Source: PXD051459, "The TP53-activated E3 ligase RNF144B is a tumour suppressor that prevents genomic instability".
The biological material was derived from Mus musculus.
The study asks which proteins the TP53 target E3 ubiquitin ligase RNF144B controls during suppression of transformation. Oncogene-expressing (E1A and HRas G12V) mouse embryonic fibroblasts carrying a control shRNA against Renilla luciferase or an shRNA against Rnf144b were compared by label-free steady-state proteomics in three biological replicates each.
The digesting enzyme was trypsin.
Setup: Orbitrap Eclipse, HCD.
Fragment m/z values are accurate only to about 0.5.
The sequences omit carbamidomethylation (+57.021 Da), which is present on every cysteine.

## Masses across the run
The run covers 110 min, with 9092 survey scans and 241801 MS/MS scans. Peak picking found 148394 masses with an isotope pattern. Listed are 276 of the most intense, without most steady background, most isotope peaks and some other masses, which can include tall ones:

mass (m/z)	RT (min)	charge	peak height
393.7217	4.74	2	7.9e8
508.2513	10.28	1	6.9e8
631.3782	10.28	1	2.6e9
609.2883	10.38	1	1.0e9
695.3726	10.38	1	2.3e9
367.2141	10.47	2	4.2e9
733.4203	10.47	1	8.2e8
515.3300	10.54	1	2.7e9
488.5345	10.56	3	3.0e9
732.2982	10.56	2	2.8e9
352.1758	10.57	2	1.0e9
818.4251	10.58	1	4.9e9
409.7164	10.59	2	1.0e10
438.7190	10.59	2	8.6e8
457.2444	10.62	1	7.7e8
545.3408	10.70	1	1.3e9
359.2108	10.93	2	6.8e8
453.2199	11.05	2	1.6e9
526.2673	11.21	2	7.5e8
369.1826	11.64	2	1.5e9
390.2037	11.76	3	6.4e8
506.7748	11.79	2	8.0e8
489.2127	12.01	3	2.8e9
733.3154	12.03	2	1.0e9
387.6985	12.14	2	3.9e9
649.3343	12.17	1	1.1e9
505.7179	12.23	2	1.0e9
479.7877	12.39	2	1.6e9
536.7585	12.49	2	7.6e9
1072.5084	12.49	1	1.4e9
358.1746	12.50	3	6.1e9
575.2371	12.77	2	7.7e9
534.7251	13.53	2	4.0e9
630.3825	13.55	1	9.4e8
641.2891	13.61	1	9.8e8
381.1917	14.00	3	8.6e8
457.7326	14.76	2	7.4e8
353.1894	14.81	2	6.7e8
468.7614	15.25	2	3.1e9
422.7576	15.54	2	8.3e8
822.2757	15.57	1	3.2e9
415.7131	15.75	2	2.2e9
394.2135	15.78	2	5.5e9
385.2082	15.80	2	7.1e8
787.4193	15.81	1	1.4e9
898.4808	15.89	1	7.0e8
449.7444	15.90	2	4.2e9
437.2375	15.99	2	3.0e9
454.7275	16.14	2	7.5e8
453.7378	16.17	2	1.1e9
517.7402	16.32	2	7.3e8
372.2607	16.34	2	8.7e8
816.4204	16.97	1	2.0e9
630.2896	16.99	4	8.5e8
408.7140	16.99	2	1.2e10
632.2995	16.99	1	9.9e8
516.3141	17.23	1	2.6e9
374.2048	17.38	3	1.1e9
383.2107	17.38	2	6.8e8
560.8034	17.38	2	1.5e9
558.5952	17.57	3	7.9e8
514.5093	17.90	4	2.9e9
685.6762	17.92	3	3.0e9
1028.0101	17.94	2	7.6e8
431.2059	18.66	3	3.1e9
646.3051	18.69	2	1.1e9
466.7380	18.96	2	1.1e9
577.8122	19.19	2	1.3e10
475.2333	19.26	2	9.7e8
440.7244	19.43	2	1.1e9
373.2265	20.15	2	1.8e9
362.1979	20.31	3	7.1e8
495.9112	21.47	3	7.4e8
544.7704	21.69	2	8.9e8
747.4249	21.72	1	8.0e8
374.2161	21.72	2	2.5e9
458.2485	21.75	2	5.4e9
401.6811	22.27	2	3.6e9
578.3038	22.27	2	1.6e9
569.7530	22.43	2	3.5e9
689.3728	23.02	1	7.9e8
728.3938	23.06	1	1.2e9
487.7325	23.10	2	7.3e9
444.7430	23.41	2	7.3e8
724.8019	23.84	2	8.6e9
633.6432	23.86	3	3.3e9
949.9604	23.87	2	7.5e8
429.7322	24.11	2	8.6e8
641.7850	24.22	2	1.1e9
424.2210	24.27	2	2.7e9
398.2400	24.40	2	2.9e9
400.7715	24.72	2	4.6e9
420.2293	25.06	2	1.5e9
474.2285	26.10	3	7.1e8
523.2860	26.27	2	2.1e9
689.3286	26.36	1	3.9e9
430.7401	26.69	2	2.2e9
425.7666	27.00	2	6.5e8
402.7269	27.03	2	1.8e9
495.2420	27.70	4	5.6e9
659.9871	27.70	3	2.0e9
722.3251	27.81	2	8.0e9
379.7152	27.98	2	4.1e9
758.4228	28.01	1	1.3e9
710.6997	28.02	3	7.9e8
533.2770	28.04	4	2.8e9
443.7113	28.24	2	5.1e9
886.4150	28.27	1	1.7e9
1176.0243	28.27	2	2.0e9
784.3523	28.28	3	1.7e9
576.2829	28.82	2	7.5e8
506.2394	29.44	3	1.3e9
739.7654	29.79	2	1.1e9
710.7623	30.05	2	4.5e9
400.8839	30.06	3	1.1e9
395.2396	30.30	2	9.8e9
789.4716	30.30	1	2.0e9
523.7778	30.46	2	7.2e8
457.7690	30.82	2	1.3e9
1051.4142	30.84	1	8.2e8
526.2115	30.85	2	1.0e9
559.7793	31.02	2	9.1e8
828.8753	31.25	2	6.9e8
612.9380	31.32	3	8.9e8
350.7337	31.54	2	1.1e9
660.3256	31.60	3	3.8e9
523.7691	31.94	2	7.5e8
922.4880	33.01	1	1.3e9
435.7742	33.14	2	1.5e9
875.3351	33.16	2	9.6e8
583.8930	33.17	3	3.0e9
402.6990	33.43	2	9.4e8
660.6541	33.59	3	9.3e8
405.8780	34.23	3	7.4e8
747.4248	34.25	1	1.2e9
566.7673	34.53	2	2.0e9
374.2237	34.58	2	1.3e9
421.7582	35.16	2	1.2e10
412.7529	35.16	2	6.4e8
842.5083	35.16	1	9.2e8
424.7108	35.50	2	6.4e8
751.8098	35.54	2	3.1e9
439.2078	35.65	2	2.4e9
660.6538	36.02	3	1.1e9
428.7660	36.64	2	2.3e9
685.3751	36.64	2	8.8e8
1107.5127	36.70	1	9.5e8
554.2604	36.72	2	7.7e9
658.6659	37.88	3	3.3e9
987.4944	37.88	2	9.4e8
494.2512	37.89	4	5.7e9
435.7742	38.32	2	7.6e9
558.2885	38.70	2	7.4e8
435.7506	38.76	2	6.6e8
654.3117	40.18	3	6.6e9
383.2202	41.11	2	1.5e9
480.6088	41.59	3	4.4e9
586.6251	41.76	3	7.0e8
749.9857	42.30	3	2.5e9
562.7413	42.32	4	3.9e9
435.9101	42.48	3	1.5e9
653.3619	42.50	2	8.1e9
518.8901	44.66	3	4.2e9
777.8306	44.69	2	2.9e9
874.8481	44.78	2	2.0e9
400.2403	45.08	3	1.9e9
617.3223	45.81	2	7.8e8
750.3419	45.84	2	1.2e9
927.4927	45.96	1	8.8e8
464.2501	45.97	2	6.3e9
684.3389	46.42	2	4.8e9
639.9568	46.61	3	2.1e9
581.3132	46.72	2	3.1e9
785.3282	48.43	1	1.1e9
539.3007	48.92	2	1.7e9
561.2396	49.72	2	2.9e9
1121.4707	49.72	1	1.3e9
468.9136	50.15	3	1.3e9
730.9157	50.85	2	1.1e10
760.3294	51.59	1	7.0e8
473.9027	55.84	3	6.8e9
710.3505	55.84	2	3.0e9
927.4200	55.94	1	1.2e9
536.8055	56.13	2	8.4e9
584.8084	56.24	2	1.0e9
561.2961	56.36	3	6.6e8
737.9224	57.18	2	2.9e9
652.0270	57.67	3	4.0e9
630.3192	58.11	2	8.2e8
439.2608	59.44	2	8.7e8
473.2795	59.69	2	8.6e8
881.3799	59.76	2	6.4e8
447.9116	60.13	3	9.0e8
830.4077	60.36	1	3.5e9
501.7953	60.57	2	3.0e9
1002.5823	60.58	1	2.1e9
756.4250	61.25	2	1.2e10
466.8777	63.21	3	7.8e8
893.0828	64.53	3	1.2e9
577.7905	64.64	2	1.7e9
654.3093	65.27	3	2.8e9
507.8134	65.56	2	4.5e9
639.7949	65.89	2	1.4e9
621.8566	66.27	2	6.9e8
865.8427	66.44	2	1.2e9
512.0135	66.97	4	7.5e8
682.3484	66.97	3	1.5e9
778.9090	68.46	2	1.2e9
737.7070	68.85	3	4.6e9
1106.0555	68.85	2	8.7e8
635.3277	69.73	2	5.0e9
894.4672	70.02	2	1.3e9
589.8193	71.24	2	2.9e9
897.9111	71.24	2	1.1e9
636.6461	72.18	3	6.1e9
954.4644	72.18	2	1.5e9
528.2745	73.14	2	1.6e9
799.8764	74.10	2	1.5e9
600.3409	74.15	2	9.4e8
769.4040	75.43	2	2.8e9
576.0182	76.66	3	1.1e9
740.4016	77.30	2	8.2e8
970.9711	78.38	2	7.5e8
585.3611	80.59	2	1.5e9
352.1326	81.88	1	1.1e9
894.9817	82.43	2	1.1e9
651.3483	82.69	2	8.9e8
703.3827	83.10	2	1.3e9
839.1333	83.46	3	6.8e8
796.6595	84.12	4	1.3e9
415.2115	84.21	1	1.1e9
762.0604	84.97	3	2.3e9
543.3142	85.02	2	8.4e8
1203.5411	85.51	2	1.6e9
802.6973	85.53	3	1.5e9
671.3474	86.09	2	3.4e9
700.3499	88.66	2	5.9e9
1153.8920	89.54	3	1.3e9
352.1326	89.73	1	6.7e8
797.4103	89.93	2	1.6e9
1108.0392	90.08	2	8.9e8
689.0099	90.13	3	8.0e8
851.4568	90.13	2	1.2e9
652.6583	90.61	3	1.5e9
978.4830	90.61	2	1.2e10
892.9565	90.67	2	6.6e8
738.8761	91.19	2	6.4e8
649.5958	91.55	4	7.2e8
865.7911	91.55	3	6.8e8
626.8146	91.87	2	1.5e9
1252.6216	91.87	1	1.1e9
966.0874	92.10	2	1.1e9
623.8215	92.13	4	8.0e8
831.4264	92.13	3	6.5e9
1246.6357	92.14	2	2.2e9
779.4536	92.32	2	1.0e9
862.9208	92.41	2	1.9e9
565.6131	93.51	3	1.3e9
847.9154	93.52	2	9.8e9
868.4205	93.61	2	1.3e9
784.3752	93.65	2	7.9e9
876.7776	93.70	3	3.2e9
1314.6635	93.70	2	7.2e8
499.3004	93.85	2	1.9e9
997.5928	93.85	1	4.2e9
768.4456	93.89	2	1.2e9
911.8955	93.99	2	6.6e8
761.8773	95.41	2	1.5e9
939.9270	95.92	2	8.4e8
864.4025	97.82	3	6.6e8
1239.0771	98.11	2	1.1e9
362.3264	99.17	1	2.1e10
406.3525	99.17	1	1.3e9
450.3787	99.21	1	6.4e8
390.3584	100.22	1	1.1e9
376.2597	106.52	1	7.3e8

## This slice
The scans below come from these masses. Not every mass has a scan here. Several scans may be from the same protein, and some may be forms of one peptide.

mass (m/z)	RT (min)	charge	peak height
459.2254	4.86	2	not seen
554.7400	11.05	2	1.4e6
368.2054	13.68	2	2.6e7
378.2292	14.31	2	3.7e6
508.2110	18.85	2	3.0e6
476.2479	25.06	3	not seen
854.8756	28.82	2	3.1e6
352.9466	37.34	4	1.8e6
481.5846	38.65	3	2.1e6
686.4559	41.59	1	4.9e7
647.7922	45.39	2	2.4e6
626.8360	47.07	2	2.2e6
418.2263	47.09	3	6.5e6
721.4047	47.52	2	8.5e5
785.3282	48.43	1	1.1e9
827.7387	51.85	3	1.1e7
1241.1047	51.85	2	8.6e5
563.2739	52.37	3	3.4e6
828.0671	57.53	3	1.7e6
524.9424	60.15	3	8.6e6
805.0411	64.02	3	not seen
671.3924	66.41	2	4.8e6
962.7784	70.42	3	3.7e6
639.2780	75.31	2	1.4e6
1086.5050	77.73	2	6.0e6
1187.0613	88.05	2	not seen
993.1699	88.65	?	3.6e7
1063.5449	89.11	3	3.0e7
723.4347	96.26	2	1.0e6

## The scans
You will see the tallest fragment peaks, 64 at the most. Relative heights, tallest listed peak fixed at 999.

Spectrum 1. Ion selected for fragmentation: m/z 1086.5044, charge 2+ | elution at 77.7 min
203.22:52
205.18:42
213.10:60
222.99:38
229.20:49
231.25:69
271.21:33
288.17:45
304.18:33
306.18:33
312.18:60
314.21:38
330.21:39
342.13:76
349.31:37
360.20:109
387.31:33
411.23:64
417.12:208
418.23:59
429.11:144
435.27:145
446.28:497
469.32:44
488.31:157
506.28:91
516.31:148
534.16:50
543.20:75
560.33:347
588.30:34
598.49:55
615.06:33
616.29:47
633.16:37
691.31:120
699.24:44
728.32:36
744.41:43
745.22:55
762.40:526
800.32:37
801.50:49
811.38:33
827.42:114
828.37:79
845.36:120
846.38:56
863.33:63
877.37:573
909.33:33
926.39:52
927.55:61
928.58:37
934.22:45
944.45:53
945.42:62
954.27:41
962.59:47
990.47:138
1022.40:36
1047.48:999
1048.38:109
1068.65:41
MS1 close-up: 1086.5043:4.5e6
Top candidate: ETFGVNNTVYGIDAMNPSSR
Chance of being right: 99%
Peak identities: 349.31 (y3) | 446.28 (y4) | 560.33 (y5) | 691.31 (y6) | 877.37 (y8) | 990.47 (y9) | 1047.48 (y10) | 231.25 (b2) | 435.27 (b4) | 863.33 (b8) | 962.59 (b9) | 213.10 (b2-18) | 360.20 (b3-18) | 417.12 (b4-18) | 516.31 (b5-18) | 845.36 (b8-18) | 944.45 (b9-18) | 945.42 (b9-17) | 203.22 (a2) | 506.28 (a5) | 762.40 (y7 or b7) | 1048.38 (y10 iso1)

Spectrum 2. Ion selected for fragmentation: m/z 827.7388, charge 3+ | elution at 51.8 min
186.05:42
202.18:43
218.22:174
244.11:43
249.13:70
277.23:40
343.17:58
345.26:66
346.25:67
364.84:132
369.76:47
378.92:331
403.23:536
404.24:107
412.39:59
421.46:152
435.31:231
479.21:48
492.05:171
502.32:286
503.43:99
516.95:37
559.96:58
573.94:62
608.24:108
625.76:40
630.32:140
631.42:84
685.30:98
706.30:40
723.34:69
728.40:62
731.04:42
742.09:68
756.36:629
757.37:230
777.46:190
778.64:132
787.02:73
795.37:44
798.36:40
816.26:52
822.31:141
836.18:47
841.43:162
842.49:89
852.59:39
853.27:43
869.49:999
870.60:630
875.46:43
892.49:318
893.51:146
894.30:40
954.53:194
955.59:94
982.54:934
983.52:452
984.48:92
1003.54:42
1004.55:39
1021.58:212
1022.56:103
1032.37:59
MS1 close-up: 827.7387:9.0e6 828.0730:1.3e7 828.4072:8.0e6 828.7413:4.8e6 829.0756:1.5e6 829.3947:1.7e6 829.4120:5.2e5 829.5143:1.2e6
Top candidate: TSRPENAIIYSNNEDFQVGQAK
Chance of being right: 99%
Peak identities: 218.22 (y2) | 346.25 (y3) | 403.23 (y4) | 202.18 (y4^2+) | 502.32 (y5) | 630.32 (y6) | 777.46 (y7) | 892.49 (y8) | 1021.58 (y9) | 345.26 (b3) | 685.30 (b6) | 343.17 (b6^2+) | 756.36 (b7) | 378.92 (b7^2+) | 869.49 (b8) | 435.31 (b8^2+) | 982.54 (b9) | 492.05 (b9^2+) | 731.04 (b13^2+) | 795.37 (b14^2+) | 875.46 (y8-17) | 1003.54 (y9-18) | 728.40 (a7) | 841.43 (a8) | 954.53 (a9) | 404.24 (y4 iso1) | 503.43 (y5 iso1) | 757.37 (b7 iso1) | 870.60 (b8 iso1) | 893.51 (y8 iso1) | 983.52 (b9 iso1) | 1022.56 (y9 iso1)

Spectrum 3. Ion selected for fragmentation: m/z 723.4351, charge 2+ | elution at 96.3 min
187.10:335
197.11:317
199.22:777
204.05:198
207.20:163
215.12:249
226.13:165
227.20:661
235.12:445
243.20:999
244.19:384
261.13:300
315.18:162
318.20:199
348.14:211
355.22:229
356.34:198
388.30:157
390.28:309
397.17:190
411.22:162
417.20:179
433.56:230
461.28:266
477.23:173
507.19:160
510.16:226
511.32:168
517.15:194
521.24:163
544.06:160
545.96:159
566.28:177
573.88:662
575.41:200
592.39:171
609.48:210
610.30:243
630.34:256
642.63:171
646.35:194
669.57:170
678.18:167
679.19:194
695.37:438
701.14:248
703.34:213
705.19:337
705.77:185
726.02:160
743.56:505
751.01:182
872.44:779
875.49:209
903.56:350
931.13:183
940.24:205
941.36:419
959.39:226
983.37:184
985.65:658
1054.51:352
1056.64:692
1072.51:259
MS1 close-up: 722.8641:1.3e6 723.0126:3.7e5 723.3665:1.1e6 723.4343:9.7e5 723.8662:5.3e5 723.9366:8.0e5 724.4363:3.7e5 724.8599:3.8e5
Top candidate: LLYALEIIEALGK
Chance of being right: 99%
Peak identities: 204.05 (y2) | 388.30 (y4) | 517.15 (y5) | 630.34 (y6) | 743.56 (y7) | 872.44 (y8) | 985.65 (y9) | 1056.64 (y10) | 227.20 (b2) | 390.28 (b3) | 461.28 (b4) | 703.34 (b6) | 199.22 (a2)

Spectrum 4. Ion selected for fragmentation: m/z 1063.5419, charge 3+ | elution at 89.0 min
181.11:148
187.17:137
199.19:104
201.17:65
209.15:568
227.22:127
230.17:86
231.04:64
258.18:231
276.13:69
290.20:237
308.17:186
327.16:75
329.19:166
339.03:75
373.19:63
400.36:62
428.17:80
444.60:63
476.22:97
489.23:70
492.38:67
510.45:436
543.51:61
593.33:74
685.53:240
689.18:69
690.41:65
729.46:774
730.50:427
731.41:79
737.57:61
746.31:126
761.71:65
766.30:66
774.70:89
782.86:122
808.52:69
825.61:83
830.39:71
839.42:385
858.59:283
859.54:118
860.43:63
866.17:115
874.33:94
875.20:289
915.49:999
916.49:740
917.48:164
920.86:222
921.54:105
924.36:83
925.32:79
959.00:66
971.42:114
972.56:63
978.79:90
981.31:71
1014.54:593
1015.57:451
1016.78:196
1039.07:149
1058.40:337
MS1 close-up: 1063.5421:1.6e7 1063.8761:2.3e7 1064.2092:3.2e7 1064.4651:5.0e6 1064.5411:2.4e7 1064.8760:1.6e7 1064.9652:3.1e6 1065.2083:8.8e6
Top candidate: ILTVEDHYYEGGIGEAVSAAVVGEPGVTVTR
Chance of being right: 99%
Peak identities: 276.13 (y2) | 476.22 (y4) | 729.46 (y7) | 858.59 (y8) | 915.49 (y9) | 1014.54 (y10) | 921.54 (y27^3+) | 227.22 (b2) | 808.52 (b7) | 971.42 (b8) | 774.70 (b14^2+) | 874.33 (b16^2+) | 924.36 (b17^2+) | 258.18 (y2-18) | 209.15 (b2-18) | 199.19 (a2) | 730.50 (y7 iso1) | 859.54 (y8 iso1) | 916.49 (y9 iso1) | 972.56 (b8 iso1) | 1015.57 (y10 iso1)

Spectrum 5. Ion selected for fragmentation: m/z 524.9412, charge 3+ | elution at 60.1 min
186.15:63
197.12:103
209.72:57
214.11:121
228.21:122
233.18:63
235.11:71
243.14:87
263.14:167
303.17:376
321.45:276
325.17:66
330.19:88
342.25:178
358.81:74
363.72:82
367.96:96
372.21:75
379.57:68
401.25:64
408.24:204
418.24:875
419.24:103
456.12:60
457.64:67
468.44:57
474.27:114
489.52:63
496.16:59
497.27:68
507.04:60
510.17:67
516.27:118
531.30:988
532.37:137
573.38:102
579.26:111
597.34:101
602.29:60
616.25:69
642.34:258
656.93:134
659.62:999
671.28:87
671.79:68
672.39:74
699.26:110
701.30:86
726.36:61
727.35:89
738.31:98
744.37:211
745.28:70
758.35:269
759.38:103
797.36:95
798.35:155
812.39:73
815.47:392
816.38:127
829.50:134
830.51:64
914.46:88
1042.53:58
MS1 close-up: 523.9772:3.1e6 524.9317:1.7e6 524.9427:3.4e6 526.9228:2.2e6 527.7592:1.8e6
Top candidate: VHFTSDAGVAGKVER
Chance of being right: 70%
Competing matches: something else (30%)
Peak identities: 531.30 (y4) | 659.62 (y6) | 330.19 (y6^2+) | 815.47 (y8) | 363.72 (y11^3+) | 243.14 (b4^2+) | 914.46 (b9) | 457.64 (b9^2+) | 1042.53 (b11) | 642.34 (y6-17) | 408.24 (y8^2+ or b8^2+) | 758.35 (b7 or y7) | 797.36 (b8-18 or y8-18) | 532.37 (y4 iso1) | 816.38 (y8 iso1)

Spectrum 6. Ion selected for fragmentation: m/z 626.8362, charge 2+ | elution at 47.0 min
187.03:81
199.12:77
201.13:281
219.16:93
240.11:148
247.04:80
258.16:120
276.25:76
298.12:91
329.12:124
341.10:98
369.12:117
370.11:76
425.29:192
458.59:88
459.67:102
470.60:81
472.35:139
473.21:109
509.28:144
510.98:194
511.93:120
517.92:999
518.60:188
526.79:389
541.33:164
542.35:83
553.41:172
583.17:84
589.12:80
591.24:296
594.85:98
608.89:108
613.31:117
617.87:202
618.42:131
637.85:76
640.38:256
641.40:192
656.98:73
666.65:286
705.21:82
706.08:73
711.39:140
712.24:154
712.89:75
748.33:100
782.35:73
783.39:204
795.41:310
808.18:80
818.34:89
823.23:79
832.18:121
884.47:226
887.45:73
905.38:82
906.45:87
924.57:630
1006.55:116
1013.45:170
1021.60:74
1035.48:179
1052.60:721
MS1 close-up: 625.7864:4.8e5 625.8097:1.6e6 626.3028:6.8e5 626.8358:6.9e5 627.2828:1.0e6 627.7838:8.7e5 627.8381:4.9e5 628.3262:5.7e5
Top candidate: SIQEELQHLR
Chance of being right: 99%
Peak identities: 425.29 (y3) | 553.41 (y4) | 795.41 (y6) | 924.57 (y7) | 1052.60 (y8) | 526.79 (y8^2+) | 201.13 (b2) | 329.12 (b3) | 517.92 (y8-18^2+) | 617.87 (precursor-18^2+)

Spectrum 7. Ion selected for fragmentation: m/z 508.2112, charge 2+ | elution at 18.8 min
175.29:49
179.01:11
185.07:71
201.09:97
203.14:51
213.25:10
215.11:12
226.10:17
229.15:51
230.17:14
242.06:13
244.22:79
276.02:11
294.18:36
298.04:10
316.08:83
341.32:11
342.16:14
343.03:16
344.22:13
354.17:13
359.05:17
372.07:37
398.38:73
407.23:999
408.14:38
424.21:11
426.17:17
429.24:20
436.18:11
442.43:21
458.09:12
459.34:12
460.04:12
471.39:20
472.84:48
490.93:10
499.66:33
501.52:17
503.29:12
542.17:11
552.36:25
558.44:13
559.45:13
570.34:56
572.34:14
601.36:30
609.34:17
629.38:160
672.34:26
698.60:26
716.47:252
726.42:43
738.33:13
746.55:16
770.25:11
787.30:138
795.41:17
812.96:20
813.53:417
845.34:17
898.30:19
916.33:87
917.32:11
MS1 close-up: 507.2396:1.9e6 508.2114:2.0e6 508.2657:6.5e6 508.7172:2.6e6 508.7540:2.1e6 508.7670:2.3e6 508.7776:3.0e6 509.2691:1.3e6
Top candidate: VEDNEIHC
Chance of being right: 90%
Peak identities: 316.08 (y2) | 429.24 (y3) | 787.30 (y6) | 916.33 (y7) | 229.15 (b2) | 570.34 (b5-17) | 201.09 (a2) | 917.32 (y7 iso1)

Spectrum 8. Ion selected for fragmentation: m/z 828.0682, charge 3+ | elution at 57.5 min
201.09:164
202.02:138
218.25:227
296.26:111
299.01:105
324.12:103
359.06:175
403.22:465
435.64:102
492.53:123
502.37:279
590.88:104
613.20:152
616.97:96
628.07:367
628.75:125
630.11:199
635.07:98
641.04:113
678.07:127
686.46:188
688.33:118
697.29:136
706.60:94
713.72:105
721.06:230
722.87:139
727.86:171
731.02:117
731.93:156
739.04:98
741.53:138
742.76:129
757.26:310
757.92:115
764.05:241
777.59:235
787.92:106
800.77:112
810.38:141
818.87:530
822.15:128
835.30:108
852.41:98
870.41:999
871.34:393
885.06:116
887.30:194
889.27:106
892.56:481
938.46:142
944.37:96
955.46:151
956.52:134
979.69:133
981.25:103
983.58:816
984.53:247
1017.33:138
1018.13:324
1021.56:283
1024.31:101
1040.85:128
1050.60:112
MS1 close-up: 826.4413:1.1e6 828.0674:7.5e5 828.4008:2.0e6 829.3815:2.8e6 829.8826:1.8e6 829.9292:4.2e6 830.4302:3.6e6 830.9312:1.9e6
Compared with scan 2, the neutral mass is about 0.99 Da heavier. Recurring here: scan 2's b9^2+, y2, y4, y5, y7, y8 and y9.
Top candidate: TSRPEN(+0.98)AIIYSNNEDFQVGQAK
Chance of being right: 90%
Peak identities: 218.25 (y2) | 403.22 (y4) | 502.37 (y5) | 777.59 (y7) | 892.56 (y8) | 1021.56 (y9) | 686.46 (b6) | 757.26 (b7) | 870.41 (b8) | 983.58 (b9) | 492.53 (b9^2+) | 1040.85 (b18^2+) | 852.41 (b8-18) | 871.34 (b8 iso1) | 984.53 (b9 iso1)

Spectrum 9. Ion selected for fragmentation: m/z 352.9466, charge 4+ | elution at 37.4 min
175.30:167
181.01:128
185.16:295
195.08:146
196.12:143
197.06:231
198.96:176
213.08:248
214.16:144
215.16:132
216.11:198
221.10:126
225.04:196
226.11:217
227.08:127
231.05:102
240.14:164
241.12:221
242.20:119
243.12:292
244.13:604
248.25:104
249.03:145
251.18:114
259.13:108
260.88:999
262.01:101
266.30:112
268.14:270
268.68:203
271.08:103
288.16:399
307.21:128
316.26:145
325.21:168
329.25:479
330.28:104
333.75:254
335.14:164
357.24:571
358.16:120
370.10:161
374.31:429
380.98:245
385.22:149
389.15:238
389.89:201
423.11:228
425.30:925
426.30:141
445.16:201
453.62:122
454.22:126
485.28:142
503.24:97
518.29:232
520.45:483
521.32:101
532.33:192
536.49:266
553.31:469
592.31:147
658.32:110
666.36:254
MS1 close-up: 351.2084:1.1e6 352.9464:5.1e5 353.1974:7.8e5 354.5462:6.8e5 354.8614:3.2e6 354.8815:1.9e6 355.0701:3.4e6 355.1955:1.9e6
Compared with scan 6, the neutral mass is about 156.10 Da heavier. Shared peaks include scan 6's y3 and y4. Shifted by that mass: that scan's b2 to 357.24 (b3 here), b3 to 485.28 (b4 here).
Top candidate: RSIQEELQHLR
Chance of being right: 99%
Peak identities: 288.16 (y2) | 425.30 (y3) | 553.31 (y4) | 666.36 (y5) | 333.75 (y5^2+) | 244.13 (b2) | 357.24 (b3) | 485.28 (b4) | 226.11 (b2-18) | 216.11 (a2) | 329.25 (a3) | 358.16 (b3 iso1) | 426.30 (y3 iso1)

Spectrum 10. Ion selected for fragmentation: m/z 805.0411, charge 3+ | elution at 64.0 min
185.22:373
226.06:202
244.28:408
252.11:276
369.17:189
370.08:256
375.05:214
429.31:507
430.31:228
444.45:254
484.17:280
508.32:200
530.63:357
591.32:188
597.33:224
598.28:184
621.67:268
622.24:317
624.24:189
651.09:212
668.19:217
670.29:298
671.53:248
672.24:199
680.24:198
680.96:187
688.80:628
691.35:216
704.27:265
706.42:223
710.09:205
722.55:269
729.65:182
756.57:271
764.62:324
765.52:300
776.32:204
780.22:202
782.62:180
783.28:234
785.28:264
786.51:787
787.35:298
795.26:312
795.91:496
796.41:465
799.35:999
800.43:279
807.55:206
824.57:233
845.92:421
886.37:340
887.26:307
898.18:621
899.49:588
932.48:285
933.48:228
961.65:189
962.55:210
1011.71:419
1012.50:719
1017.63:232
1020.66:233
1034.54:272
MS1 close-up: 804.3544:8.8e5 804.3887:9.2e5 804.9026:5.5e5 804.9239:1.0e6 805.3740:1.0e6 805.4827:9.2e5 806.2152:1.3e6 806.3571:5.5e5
Top candidate: SSSLDMTPYSTPQMSPATTPANK selected as M+1
Chance of being right: 90%
Peak identities: 429.31 (y4) | 799.35 (y8) | 886.37 (y9) | 1017.63 (y10) | 622.24 (y12^2+) | 672.24 (y13^2+) | 845.92 (y16^2+) | 375.05 (b4) | 807.55 (b15^2+) | 704.27 (b7-18) | 800.43 (y8 iso1)

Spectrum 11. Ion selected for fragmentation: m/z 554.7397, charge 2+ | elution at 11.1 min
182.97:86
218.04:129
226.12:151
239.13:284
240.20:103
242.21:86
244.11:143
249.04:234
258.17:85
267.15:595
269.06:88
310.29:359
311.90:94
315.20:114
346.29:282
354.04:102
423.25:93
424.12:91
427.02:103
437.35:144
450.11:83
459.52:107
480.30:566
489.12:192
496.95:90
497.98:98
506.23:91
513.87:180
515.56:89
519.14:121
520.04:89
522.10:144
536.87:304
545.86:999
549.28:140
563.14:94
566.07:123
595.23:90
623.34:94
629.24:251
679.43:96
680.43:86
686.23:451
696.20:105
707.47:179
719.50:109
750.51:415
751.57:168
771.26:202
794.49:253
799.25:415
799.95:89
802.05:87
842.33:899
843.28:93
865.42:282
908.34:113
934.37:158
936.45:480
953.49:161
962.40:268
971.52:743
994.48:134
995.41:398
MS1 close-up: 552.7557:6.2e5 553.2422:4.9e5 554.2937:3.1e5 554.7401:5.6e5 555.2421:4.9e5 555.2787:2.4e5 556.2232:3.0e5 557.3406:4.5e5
Top candidate: HESCN(+0.98)GLYK
Chance of being right: 99%
Peak identities: 310.29 (y2) | 423.25 (y3) | 480.30 (y4) | 595.23 (y5) | 842.33 (y7) | 971.52 (y8) | 267.15 (b2) | 354.04 (b3) | 629.24 (b5) | 686.23 (b6) | 799.25 (b7) | 962.40 (b8) | 249.04 (b2-18) | 239.13 (a2) | 545.86 (precursor-18^2+) | 843.28 (y7 iso1)

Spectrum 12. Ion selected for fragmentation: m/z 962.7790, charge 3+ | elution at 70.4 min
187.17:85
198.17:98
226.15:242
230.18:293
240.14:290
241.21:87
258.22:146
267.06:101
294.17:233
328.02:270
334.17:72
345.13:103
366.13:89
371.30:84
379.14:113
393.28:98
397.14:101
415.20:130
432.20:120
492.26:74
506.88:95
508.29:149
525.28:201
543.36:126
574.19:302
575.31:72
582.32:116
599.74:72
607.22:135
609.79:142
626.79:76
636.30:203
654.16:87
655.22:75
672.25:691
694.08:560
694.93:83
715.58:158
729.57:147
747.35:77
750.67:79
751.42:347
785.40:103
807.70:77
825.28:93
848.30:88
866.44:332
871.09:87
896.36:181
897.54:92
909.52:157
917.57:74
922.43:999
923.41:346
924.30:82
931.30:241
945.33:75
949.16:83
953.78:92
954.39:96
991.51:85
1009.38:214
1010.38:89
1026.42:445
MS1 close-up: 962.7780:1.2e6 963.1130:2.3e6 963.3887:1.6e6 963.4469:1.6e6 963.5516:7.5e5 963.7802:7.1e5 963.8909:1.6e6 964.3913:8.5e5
Top candidate: EHVSGALSDLSFGEAPAAPQPSMSSEER
Chance of being right: 90%
Peak identities: 607.22 (y5) | 825.28 (y7) | 922.43 (y8) | 574.19 (y10^2+) | 609.79 (y11^2+) | 729.57 (y14^2+) | 267.06 (b2) | 366.13 (b3) | 896.36 (b9) | 1009.38 (b10) | 715.58 (b14^2+) | 750.67 (b15^2+) | 415.20 (y3-18) | 492.26 (b5-18) | 991.51 (b10-18) | 694.08 (y13^2+ or b7) | 897.54 (b9 iso1) | 923.41 (y8 iso1) | 1010.38 (b10 iso1)

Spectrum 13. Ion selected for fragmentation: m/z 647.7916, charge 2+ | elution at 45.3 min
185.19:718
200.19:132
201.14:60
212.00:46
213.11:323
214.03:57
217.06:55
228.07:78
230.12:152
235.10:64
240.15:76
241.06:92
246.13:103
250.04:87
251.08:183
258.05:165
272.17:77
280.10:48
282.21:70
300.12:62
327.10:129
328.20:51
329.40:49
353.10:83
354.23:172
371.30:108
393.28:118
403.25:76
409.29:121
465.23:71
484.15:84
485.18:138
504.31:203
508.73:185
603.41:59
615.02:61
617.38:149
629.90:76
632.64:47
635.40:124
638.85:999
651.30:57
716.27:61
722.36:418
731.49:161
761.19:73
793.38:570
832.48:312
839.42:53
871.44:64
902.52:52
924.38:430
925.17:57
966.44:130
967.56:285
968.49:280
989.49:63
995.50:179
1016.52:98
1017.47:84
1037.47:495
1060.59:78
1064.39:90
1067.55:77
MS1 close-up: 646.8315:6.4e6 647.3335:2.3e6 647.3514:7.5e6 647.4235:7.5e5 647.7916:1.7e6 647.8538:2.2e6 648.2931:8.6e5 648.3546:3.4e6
Top candidate: QELMASMEEAR
Chance of being right: 99%
Peak identities: 246.13 (y2) | 504.31 (y4) | 635.40 (y5) | 722.36 (y6) | 793.38 (y7) | 924.38 (y8) | 1037.47 (y9) | 258.05 (b2) | 371.30 (b3) | 228.07 (y2-18) | 617.38 (y5-18) | 240.15 (b2-18) | 241.06 (b2-17) | 354.23 (b3-17) | 484.15 (b4-18) | 485.18 (b4-17) | 902.52 (b8-18) | 230.12 (a2) | 638.85 (precursor-18^2+)

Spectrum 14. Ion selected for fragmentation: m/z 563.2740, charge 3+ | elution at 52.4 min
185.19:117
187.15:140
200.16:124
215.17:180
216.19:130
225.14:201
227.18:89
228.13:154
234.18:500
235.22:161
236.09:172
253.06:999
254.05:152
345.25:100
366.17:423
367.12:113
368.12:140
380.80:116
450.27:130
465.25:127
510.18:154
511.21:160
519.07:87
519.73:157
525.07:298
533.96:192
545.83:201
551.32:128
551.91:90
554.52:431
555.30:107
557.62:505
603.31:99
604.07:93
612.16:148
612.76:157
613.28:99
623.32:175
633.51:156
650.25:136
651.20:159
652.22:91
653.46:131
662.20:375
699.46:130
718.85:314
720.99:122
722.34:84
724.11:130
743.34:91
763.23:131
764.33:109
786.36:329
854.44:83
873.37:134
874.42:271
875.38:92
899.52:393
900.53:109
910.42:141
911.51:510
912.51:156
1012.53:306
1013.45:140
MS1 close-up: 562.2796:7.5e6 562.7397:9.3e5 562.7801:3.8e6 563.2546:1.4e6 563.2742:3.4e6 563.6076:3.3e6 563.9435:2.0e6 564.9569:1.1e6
Top candidate: DHLVNAYN(+0.98)HLFESK
Chance of being right: 80%
Competing matches: DHLVN(+0.98)AYNHLFESK (15%)
Peak identities (top candidate): 234.18 (y2) | 510.18 (y4) | 623.32 (y5) | 380.80 (y6^2+) | 519.73 (y8^2+) | 612.16 (y10^2+) | 662.20 (y11^2+) | 253.06 (b2) | 366.17 (b3) | 465.25 (b4) | 650.25 (b6) | 743.34 (y6-17) | 225.14 (a2) | 718.85 (y12^2+ or b12-18^2+) | 557.62 (precursor-18^3+) | 367.12 (b3 iso1)

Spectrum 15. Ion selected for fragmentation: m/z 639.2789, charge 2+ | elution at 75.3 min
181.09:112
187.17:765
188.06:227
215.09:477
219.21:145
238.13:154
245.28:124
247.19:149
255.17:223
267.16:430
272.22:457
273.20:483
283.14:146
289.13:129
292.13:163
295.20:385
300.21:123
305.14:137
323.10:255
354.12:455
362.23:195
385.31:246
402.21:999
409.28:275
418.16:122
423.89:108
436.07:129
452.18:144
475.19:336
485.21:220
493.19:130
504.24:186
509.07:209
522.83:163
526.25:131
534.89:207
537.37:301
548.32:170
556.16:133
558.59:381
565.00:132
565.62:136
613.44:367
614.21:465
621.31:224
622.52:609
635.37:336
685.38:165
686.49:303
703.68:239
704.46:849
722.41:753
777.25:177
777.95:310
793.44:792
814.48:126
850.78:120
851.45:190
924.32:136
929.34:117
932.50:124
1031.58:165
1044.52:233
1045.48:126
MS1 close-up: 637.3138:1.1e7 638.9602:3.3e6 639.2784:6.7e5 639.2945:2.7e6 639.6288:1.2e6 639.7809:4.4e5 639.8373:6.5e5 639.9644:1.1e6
Against scan 13, this peptide measures about 17.03 Da lighter. Shared peaks include that scan's y4, y5, y6, y7 and y8. Shifted by that mass: that scan's b3 to 354.12.
Top candidate: (-17.03)-QELMASMEEAR
Chance of being right: 99%
Peak identities: 504.24 (y4) | 635.37 (y5) | 722.41 (y6) | 793.44 (y7) | 924.32 (y8) | 354.12 (b3) | 485.21 (b4) | 556.16 (b5)

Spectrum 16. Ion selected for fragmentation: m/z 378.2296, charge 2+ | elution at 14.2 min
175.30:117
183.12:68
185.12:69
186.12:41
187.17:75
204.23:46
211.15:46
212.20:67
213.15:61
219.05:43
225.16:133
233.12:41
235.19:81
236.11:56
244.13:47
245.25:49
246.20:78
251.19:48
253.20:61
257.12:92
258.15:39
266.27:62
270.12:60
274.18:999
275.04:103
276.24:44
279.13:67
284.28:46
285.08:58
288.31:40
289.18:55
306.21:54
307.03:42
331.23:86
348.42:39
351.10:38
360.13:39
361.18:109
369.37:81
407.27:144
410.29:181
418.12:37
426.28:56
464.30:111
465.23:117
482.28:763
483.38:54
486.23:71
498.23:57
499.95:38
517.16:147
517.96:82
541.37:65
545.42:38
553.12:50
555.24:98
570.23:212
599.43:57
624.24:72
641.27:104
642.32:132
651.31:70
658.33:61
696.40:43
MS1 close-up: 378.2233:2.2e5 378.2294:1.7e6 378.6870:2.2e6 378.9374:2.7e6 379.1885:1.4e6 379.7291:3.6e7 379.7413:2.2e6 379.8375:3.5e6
Top candidate: GKPQAVR
Chance of being right: 60%
Competing matches: something else (40%)
Peak identities: 175.30 (y1) | 274.18 (y2) | 570.23 (y5) | 482.28 (b5) | 257.12 (y2-17) | 266.27 (b3-17) | 464.30 (b5-18) | 465.23 (b5-17) | 369.37 (precursor-18^2+) | 483.38 (b5 iso1)

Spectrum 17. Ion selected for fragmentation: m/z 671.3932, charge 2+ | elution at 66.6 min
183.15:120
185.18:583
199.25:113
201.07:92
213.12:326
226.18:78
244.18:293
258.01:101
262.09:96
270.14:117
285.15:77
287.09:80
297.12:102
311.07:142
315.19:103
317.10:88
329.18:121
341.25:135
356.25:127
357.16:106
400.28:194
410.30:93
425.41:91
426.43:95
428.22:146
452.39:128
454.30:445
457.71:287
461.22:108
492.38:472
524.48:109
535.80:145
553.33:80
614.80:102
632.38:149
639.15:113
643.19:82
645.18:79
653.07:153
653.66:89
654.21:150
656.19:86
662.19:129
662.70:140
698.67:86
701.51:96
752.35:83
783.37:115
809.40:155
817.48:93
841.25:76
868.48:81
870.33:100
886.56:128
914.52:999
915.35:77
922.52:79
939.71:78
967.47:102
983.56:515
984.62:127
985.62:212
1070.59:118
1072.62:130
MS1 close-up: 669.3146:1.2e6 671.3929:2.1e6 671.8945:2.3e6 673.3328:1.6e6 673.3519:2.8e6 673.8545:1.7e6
Top candidate: VLGSAPYTVPLPK
Chance of being right: 99%
Peak identities: 244.18 (y2) | 454.30 (y4) | 553.33 (y5) | 817.48 (y7) | 914.52 (y8) | 1072.62 (y10) | 213.12 (b2) | 270.14 (b3) | 428.22 (b5) | 226.18 (y2-18) | 410.30 (b5-18) | 967.47 (b10-18) | 185.18 (a2) | 329.18 (a4) | 400.28 (a5) | 1070.59 (a11) | 985.62 (y9 or b10) | 915.35 (y8 iso1)

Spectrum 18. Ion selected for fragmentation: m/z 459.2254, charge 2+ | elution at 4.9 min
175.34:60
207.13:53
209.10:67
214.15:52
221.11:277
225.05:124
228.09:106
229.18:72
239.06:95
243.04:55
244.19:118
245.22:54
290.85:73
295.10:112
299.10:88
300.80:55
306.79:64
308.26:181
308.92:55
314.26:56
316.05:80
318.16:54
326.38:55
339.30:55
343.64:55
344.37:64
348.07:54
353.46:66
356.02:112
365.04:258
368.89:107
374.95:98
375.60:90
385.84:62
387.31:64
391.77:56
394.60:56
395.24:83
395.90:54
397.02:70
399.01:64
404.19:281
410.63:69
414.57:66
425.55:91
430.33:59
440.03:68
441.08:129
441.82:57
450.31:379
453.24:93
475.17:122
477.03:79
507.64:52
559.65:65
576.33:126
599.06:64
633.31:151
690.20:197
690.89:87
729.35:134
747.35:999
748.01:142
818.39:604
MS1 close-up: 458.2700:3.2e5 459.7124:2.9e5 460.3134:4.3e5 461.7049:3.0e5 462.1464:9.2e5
Top candidate: VAGGGTAGGDR
Chance of being right: 99%
Peak identities: 404.19 (y4) | 475.17 (y5) | 576.33 (y6) | 633.31 (y7) | 690.20 (y8) | 747.35 (y9) | 818.39 (y10) | 228.09 (b3) | 729.35 (y9-18) | 450.31 (precursor-18^2+)

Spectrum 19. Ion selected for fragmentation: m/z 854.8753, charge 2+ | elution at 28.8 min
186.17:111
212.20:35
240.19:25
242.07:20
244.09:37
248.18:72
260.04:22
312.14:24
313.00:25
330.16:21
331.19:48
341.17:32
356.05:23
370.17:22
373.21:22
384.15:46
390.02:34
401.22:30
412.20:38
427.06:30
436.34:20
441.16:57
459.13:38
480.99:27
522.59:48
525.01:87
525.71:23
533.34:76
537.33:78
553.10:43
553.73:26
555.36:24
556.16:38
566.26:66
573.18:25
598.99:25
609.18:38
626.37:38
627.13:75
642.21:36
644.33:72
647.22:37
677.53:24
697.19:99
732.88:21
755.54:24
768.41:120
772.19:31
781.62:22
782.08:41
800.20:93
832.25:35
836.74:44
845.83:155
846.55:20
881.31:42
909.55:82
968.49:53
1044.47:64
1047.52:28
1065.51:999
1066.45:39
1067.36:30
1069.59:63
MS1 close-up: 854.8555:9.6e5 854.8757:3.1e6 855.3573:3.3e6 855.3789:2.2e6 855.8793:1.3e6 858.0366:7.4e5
Top candidate: NASGADGAPSLACTSDSK
Chance of being right: 99%
Peak identities: 436.34 (y4) | 537.33 (y5) | 697.19 (y6) | 768.41 (y7) | 968.49 (y9) | 1065.51 (y10) | 533.34 (y10^2+) | 186.17 (b2) | 330.16 (b4) | 401.22 (b5) | 644.33 (b8) | 331.19 (y3-18) | 1047.52 (y10-18) | 312.14 (b4-18) | 384.15 (b5-17) | 555.36 (b7-18) | 556.16 (b7-17) | 626.37 (b8-18) | 373.21 (a5) | 845.83 (precursor-18^2+) | 1066.45 (y10 iso1)

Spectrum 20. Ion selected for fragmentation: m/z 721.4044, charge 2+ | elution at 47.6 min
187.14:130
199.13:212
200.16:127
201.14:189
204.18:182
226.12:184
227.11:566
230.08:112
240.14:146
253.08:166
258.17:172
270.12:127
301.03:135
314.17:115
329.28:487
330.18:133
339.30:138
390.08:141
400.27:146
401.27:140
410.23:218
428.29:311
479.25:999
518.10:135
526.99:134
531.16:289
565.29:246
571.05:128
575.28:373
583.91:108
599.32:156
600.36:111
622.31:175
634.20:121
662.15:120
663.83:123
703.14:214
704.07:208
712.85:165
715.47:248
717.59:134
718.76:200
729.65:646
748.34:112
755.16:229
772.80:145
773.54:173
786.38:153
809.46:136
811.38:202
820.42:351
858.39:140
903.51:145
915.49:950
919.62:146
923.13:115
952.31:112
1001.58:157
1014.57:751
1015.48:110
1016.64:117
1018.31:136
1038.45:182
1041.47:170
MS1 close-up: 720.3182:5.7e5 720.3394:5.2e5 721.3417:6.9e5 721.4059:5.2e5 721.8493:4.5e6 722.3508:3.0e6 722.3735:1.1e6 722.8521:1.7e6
Compared with scan 4, this peptide measures about 1746.81 Da lighter. The peaks in common include scan 4's y7, y8, y9 and y10.
Top candidate: VSAAVVGEPGVTVTR
Chance of being right: 99%
Peak identities: 575.28 (y5) | 729.65 (y7) | 858.39 (y8) | 915.49 (y9) | 1014.57 (y10) | 187.14 (b2) | 258.17 (b3) | 329.28 (b4) | 428.29 (b5) | 240.14 (b3-18) | 410.23 (b5-18) | 230.08 (a3) | 400.27 (a5) | 1015.48 (y10 iso1)

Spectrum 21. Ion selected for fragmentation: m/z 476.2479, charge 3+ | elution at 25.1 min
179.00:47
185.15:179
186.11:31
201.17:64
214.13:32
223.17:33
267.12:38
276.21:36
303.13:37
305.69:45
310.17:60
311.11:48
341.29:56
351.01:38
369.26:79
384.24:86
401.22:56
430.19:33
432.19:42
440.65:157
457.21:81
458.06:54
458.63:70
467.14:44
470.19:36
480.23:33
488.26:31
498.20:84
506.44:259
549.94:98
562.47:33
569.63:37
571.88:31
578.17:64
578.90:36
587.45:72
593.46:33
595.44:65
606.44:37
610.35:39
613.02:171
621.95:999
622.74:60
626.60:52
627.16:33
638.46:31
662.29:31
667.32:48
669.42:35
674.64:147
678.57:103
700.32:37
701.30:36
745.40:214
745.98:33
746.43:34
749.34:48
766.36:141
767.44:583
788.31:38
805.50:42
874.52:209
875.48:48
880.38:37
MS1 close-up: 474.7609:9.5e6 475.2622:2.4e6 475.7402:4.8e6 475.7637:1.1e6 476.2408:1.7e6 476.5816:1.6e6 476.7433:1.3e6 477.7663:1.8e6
Top candidate: ALSGSHEASGEILR
Chance of being right: 99%
Peak identities: 401.22 (y3) | 587.45 (y5) | 674.64 (y6) | 745.40 (y7) | 874.52 (y8) | 506.44 (y9^2+) | 549.94 (y10^2+) | 621.95 (y12^2+) | 678.57 (y13^2+) | 185.15 (b2) | 384.24 (y3-17) | 613.02 (y12-18^2+) | 440.65 (b10-18^2+ or b10-17^2+) | 875.48 (y8 iso1)

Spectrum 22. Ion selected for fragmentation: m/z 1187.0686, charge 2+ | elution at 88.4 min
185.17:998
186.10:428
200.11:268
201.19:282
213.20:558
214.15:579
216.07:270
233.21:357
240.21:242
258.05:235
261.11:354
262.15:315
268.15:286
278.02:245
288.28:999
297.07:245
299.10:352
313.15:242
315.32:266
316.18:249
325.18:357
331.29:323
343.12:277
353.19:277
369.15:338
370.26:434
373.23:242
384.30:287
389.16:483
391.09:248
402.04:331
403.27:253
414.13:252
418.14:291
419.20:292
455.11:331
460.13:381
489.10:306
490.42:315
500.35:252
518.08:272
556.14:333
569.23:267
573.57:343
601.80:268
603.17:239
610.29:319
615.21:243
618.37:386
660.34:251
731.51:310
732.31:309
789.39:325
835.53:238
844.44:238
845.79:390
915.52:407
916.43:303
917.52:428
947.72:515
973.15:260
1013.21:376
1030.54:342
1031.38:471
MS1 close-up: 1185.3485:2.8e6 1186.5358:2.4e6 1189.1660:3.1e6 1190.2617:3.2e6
Top candidate: EAGLCEEQLNQADALLQSDIR
Chance of being right: 99%
Peak identities: 288.28 (y2) | 403.27 (y3) | 490.42 (y4) | 618.37 (y5) | 731.51 (y6) | 844.44 (y7) | 915.52 (y8) | 201.19 (b2) | 258.05 (b3) | 660.34 (b6) | 789.39 (b7) | 917.52 (b8) | 240.21 (b3-18) | 353.19 (b4-18) | 1030.54 (b9 or y9) | 916.43 (y8 iso1)

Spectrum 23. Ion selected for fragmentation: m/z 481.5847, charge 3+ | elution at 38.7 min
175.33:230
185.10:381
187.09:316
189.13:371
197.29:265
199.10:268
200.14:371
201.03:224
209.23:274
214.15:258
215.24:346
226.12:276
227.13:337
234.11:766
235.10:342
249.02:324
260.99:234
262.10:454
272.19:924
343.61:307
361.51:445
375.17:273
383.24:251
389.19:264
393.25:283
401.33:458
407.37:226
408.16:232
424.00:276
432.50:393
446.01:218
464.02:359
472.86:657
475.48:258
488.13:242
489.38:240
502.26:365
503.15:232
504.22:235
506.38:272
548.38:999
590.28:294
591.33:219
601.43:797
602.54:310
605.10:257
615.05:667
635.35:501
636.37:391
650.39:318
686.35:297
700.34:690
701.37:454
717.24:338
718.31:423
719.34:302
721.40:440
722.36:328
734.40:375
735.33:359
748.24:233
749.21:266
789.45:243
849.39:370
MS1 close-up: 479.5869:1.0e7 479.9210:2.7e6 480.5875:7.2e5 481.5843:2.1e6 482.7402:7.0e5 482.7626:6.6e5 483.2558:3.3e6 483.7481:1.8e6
Top candidate: ALAHISGASSFEPR
Chance of being right: 99%
Peak identities: 272.19 (y2) | 401.33 (y3) | 548.38 (y4) | 635.35 (y5) | 722.36 (y6) | 686.35 (y13^2+) | 185.10 (b2) | 393.25 (b4) | 197.29 (b4^2+) | 506.38 (b5) | 650.39 (b7) | 721.40 (b8) | 361.51 (b8^2+) | 383.24 (y3-18) | 375.17 (b4-18)

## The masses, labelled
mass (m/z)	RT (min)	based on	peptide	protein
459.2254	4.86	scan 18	VAGGGTAGGDR	Eif3j1 (or a close relative)
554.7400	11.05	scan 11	HESCN(+0.98)GLYK	Usp34
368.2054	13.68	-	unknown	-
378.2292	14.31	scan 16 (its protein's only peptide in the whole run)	GKPQAVR (uncertain)	Clca1, if the peptide is right (rests on one peptide)
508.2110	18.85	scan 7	VEDNEIHC	Ftsj1
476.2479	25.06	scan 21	ALSGSHEASGEILR	Elp1
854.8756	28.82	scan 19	NASGADGAPSLACTSDSK	Prrc2b
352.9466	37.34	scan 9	RSIQEELQHLR	Plec
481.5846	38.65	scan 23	ALAHISGASSFEPR	Ddx50
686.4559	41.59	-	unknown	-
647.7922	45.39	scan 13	QELMASMEEAR	Plec
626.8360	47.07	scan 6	SIQEELQHLR	Plec
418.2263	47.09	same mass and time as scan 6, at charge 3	SIQEELQHLR	Plec
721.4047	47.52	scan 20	VSAAVVGEPGVTVTR	Tkt
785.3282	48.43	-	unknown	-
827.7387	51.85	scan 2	TSRPENAIIYSNNEDFQVGQAK	Tkt
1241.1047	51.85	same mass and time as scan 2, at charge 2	TSRPENAIIYSNNEDFQVGQAK	Tkt
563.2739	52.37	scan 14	DHLVNAYN(+0.98)HLFESK (site uncertain)	Fkbp3
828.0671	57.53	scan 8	TSRPEN(+0.98)AIIYSNNEDFQVGQAK	Tkt
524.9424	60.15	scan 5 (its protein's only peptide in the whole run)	VHFTSDAGVAGKVER (uncertain)	Fat4, if the peptide is right (rests on one peptide)
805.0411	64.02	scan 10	SSSLDMTPYSTPQMSPATTPANK selected as M+1	Gapvd1
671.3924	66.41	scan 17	VLGSAPYTVPLPK	Immt
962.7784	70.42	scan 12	EHVSGALSDLSFGEAPAAPQPSMSSEER	Gyg1
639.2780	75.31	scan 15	(-17.03)-QELMASMEEAR	Plec
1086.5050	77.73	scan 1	ETFGVNNTVYGIDAMNPSSR	Eif3j1 (or a close relative)
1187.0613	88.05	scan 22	EAGLCEEQLNQADALLQSDIR	Plec
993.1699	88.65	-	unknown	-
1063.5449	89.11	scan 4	ILTVEDHYYEGGIGEAVSAAVVGEPGVTVTR	Tkt
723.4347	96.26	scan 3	LLYALEIIEALGK	Usp34

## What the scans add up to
- Scans 1 and 18: 2 peptides of Eukaryotic translation initiation factor 3 subunit J-A (Eif3j1, Q3UGC7). These scans cover residues 31-41 and 137-156 of its 261 residues. Each could also come from a close relative.
- Scans 2, 4, 8 and 20: 3 peptides of Transketolase (Tkt, P40142). These scans cover residues 472-493 and 556-586 of its 623 residues.
- Scans 3 and 11: 2 peptides of Ubiquitin carboxyl-terminal hydrolase 34 (Usp34, Q6ZQ93). These scans cover residues 1474-1486 and 1708-1716 of its 3582 residues.
- Scans 6, 9, 13, 15 and 22: 4 peptides of Plectin (Plec, Q9QXS1). These scans cover residues 552-572, 1561-1571 and 2691-2701 of its 4691 residues.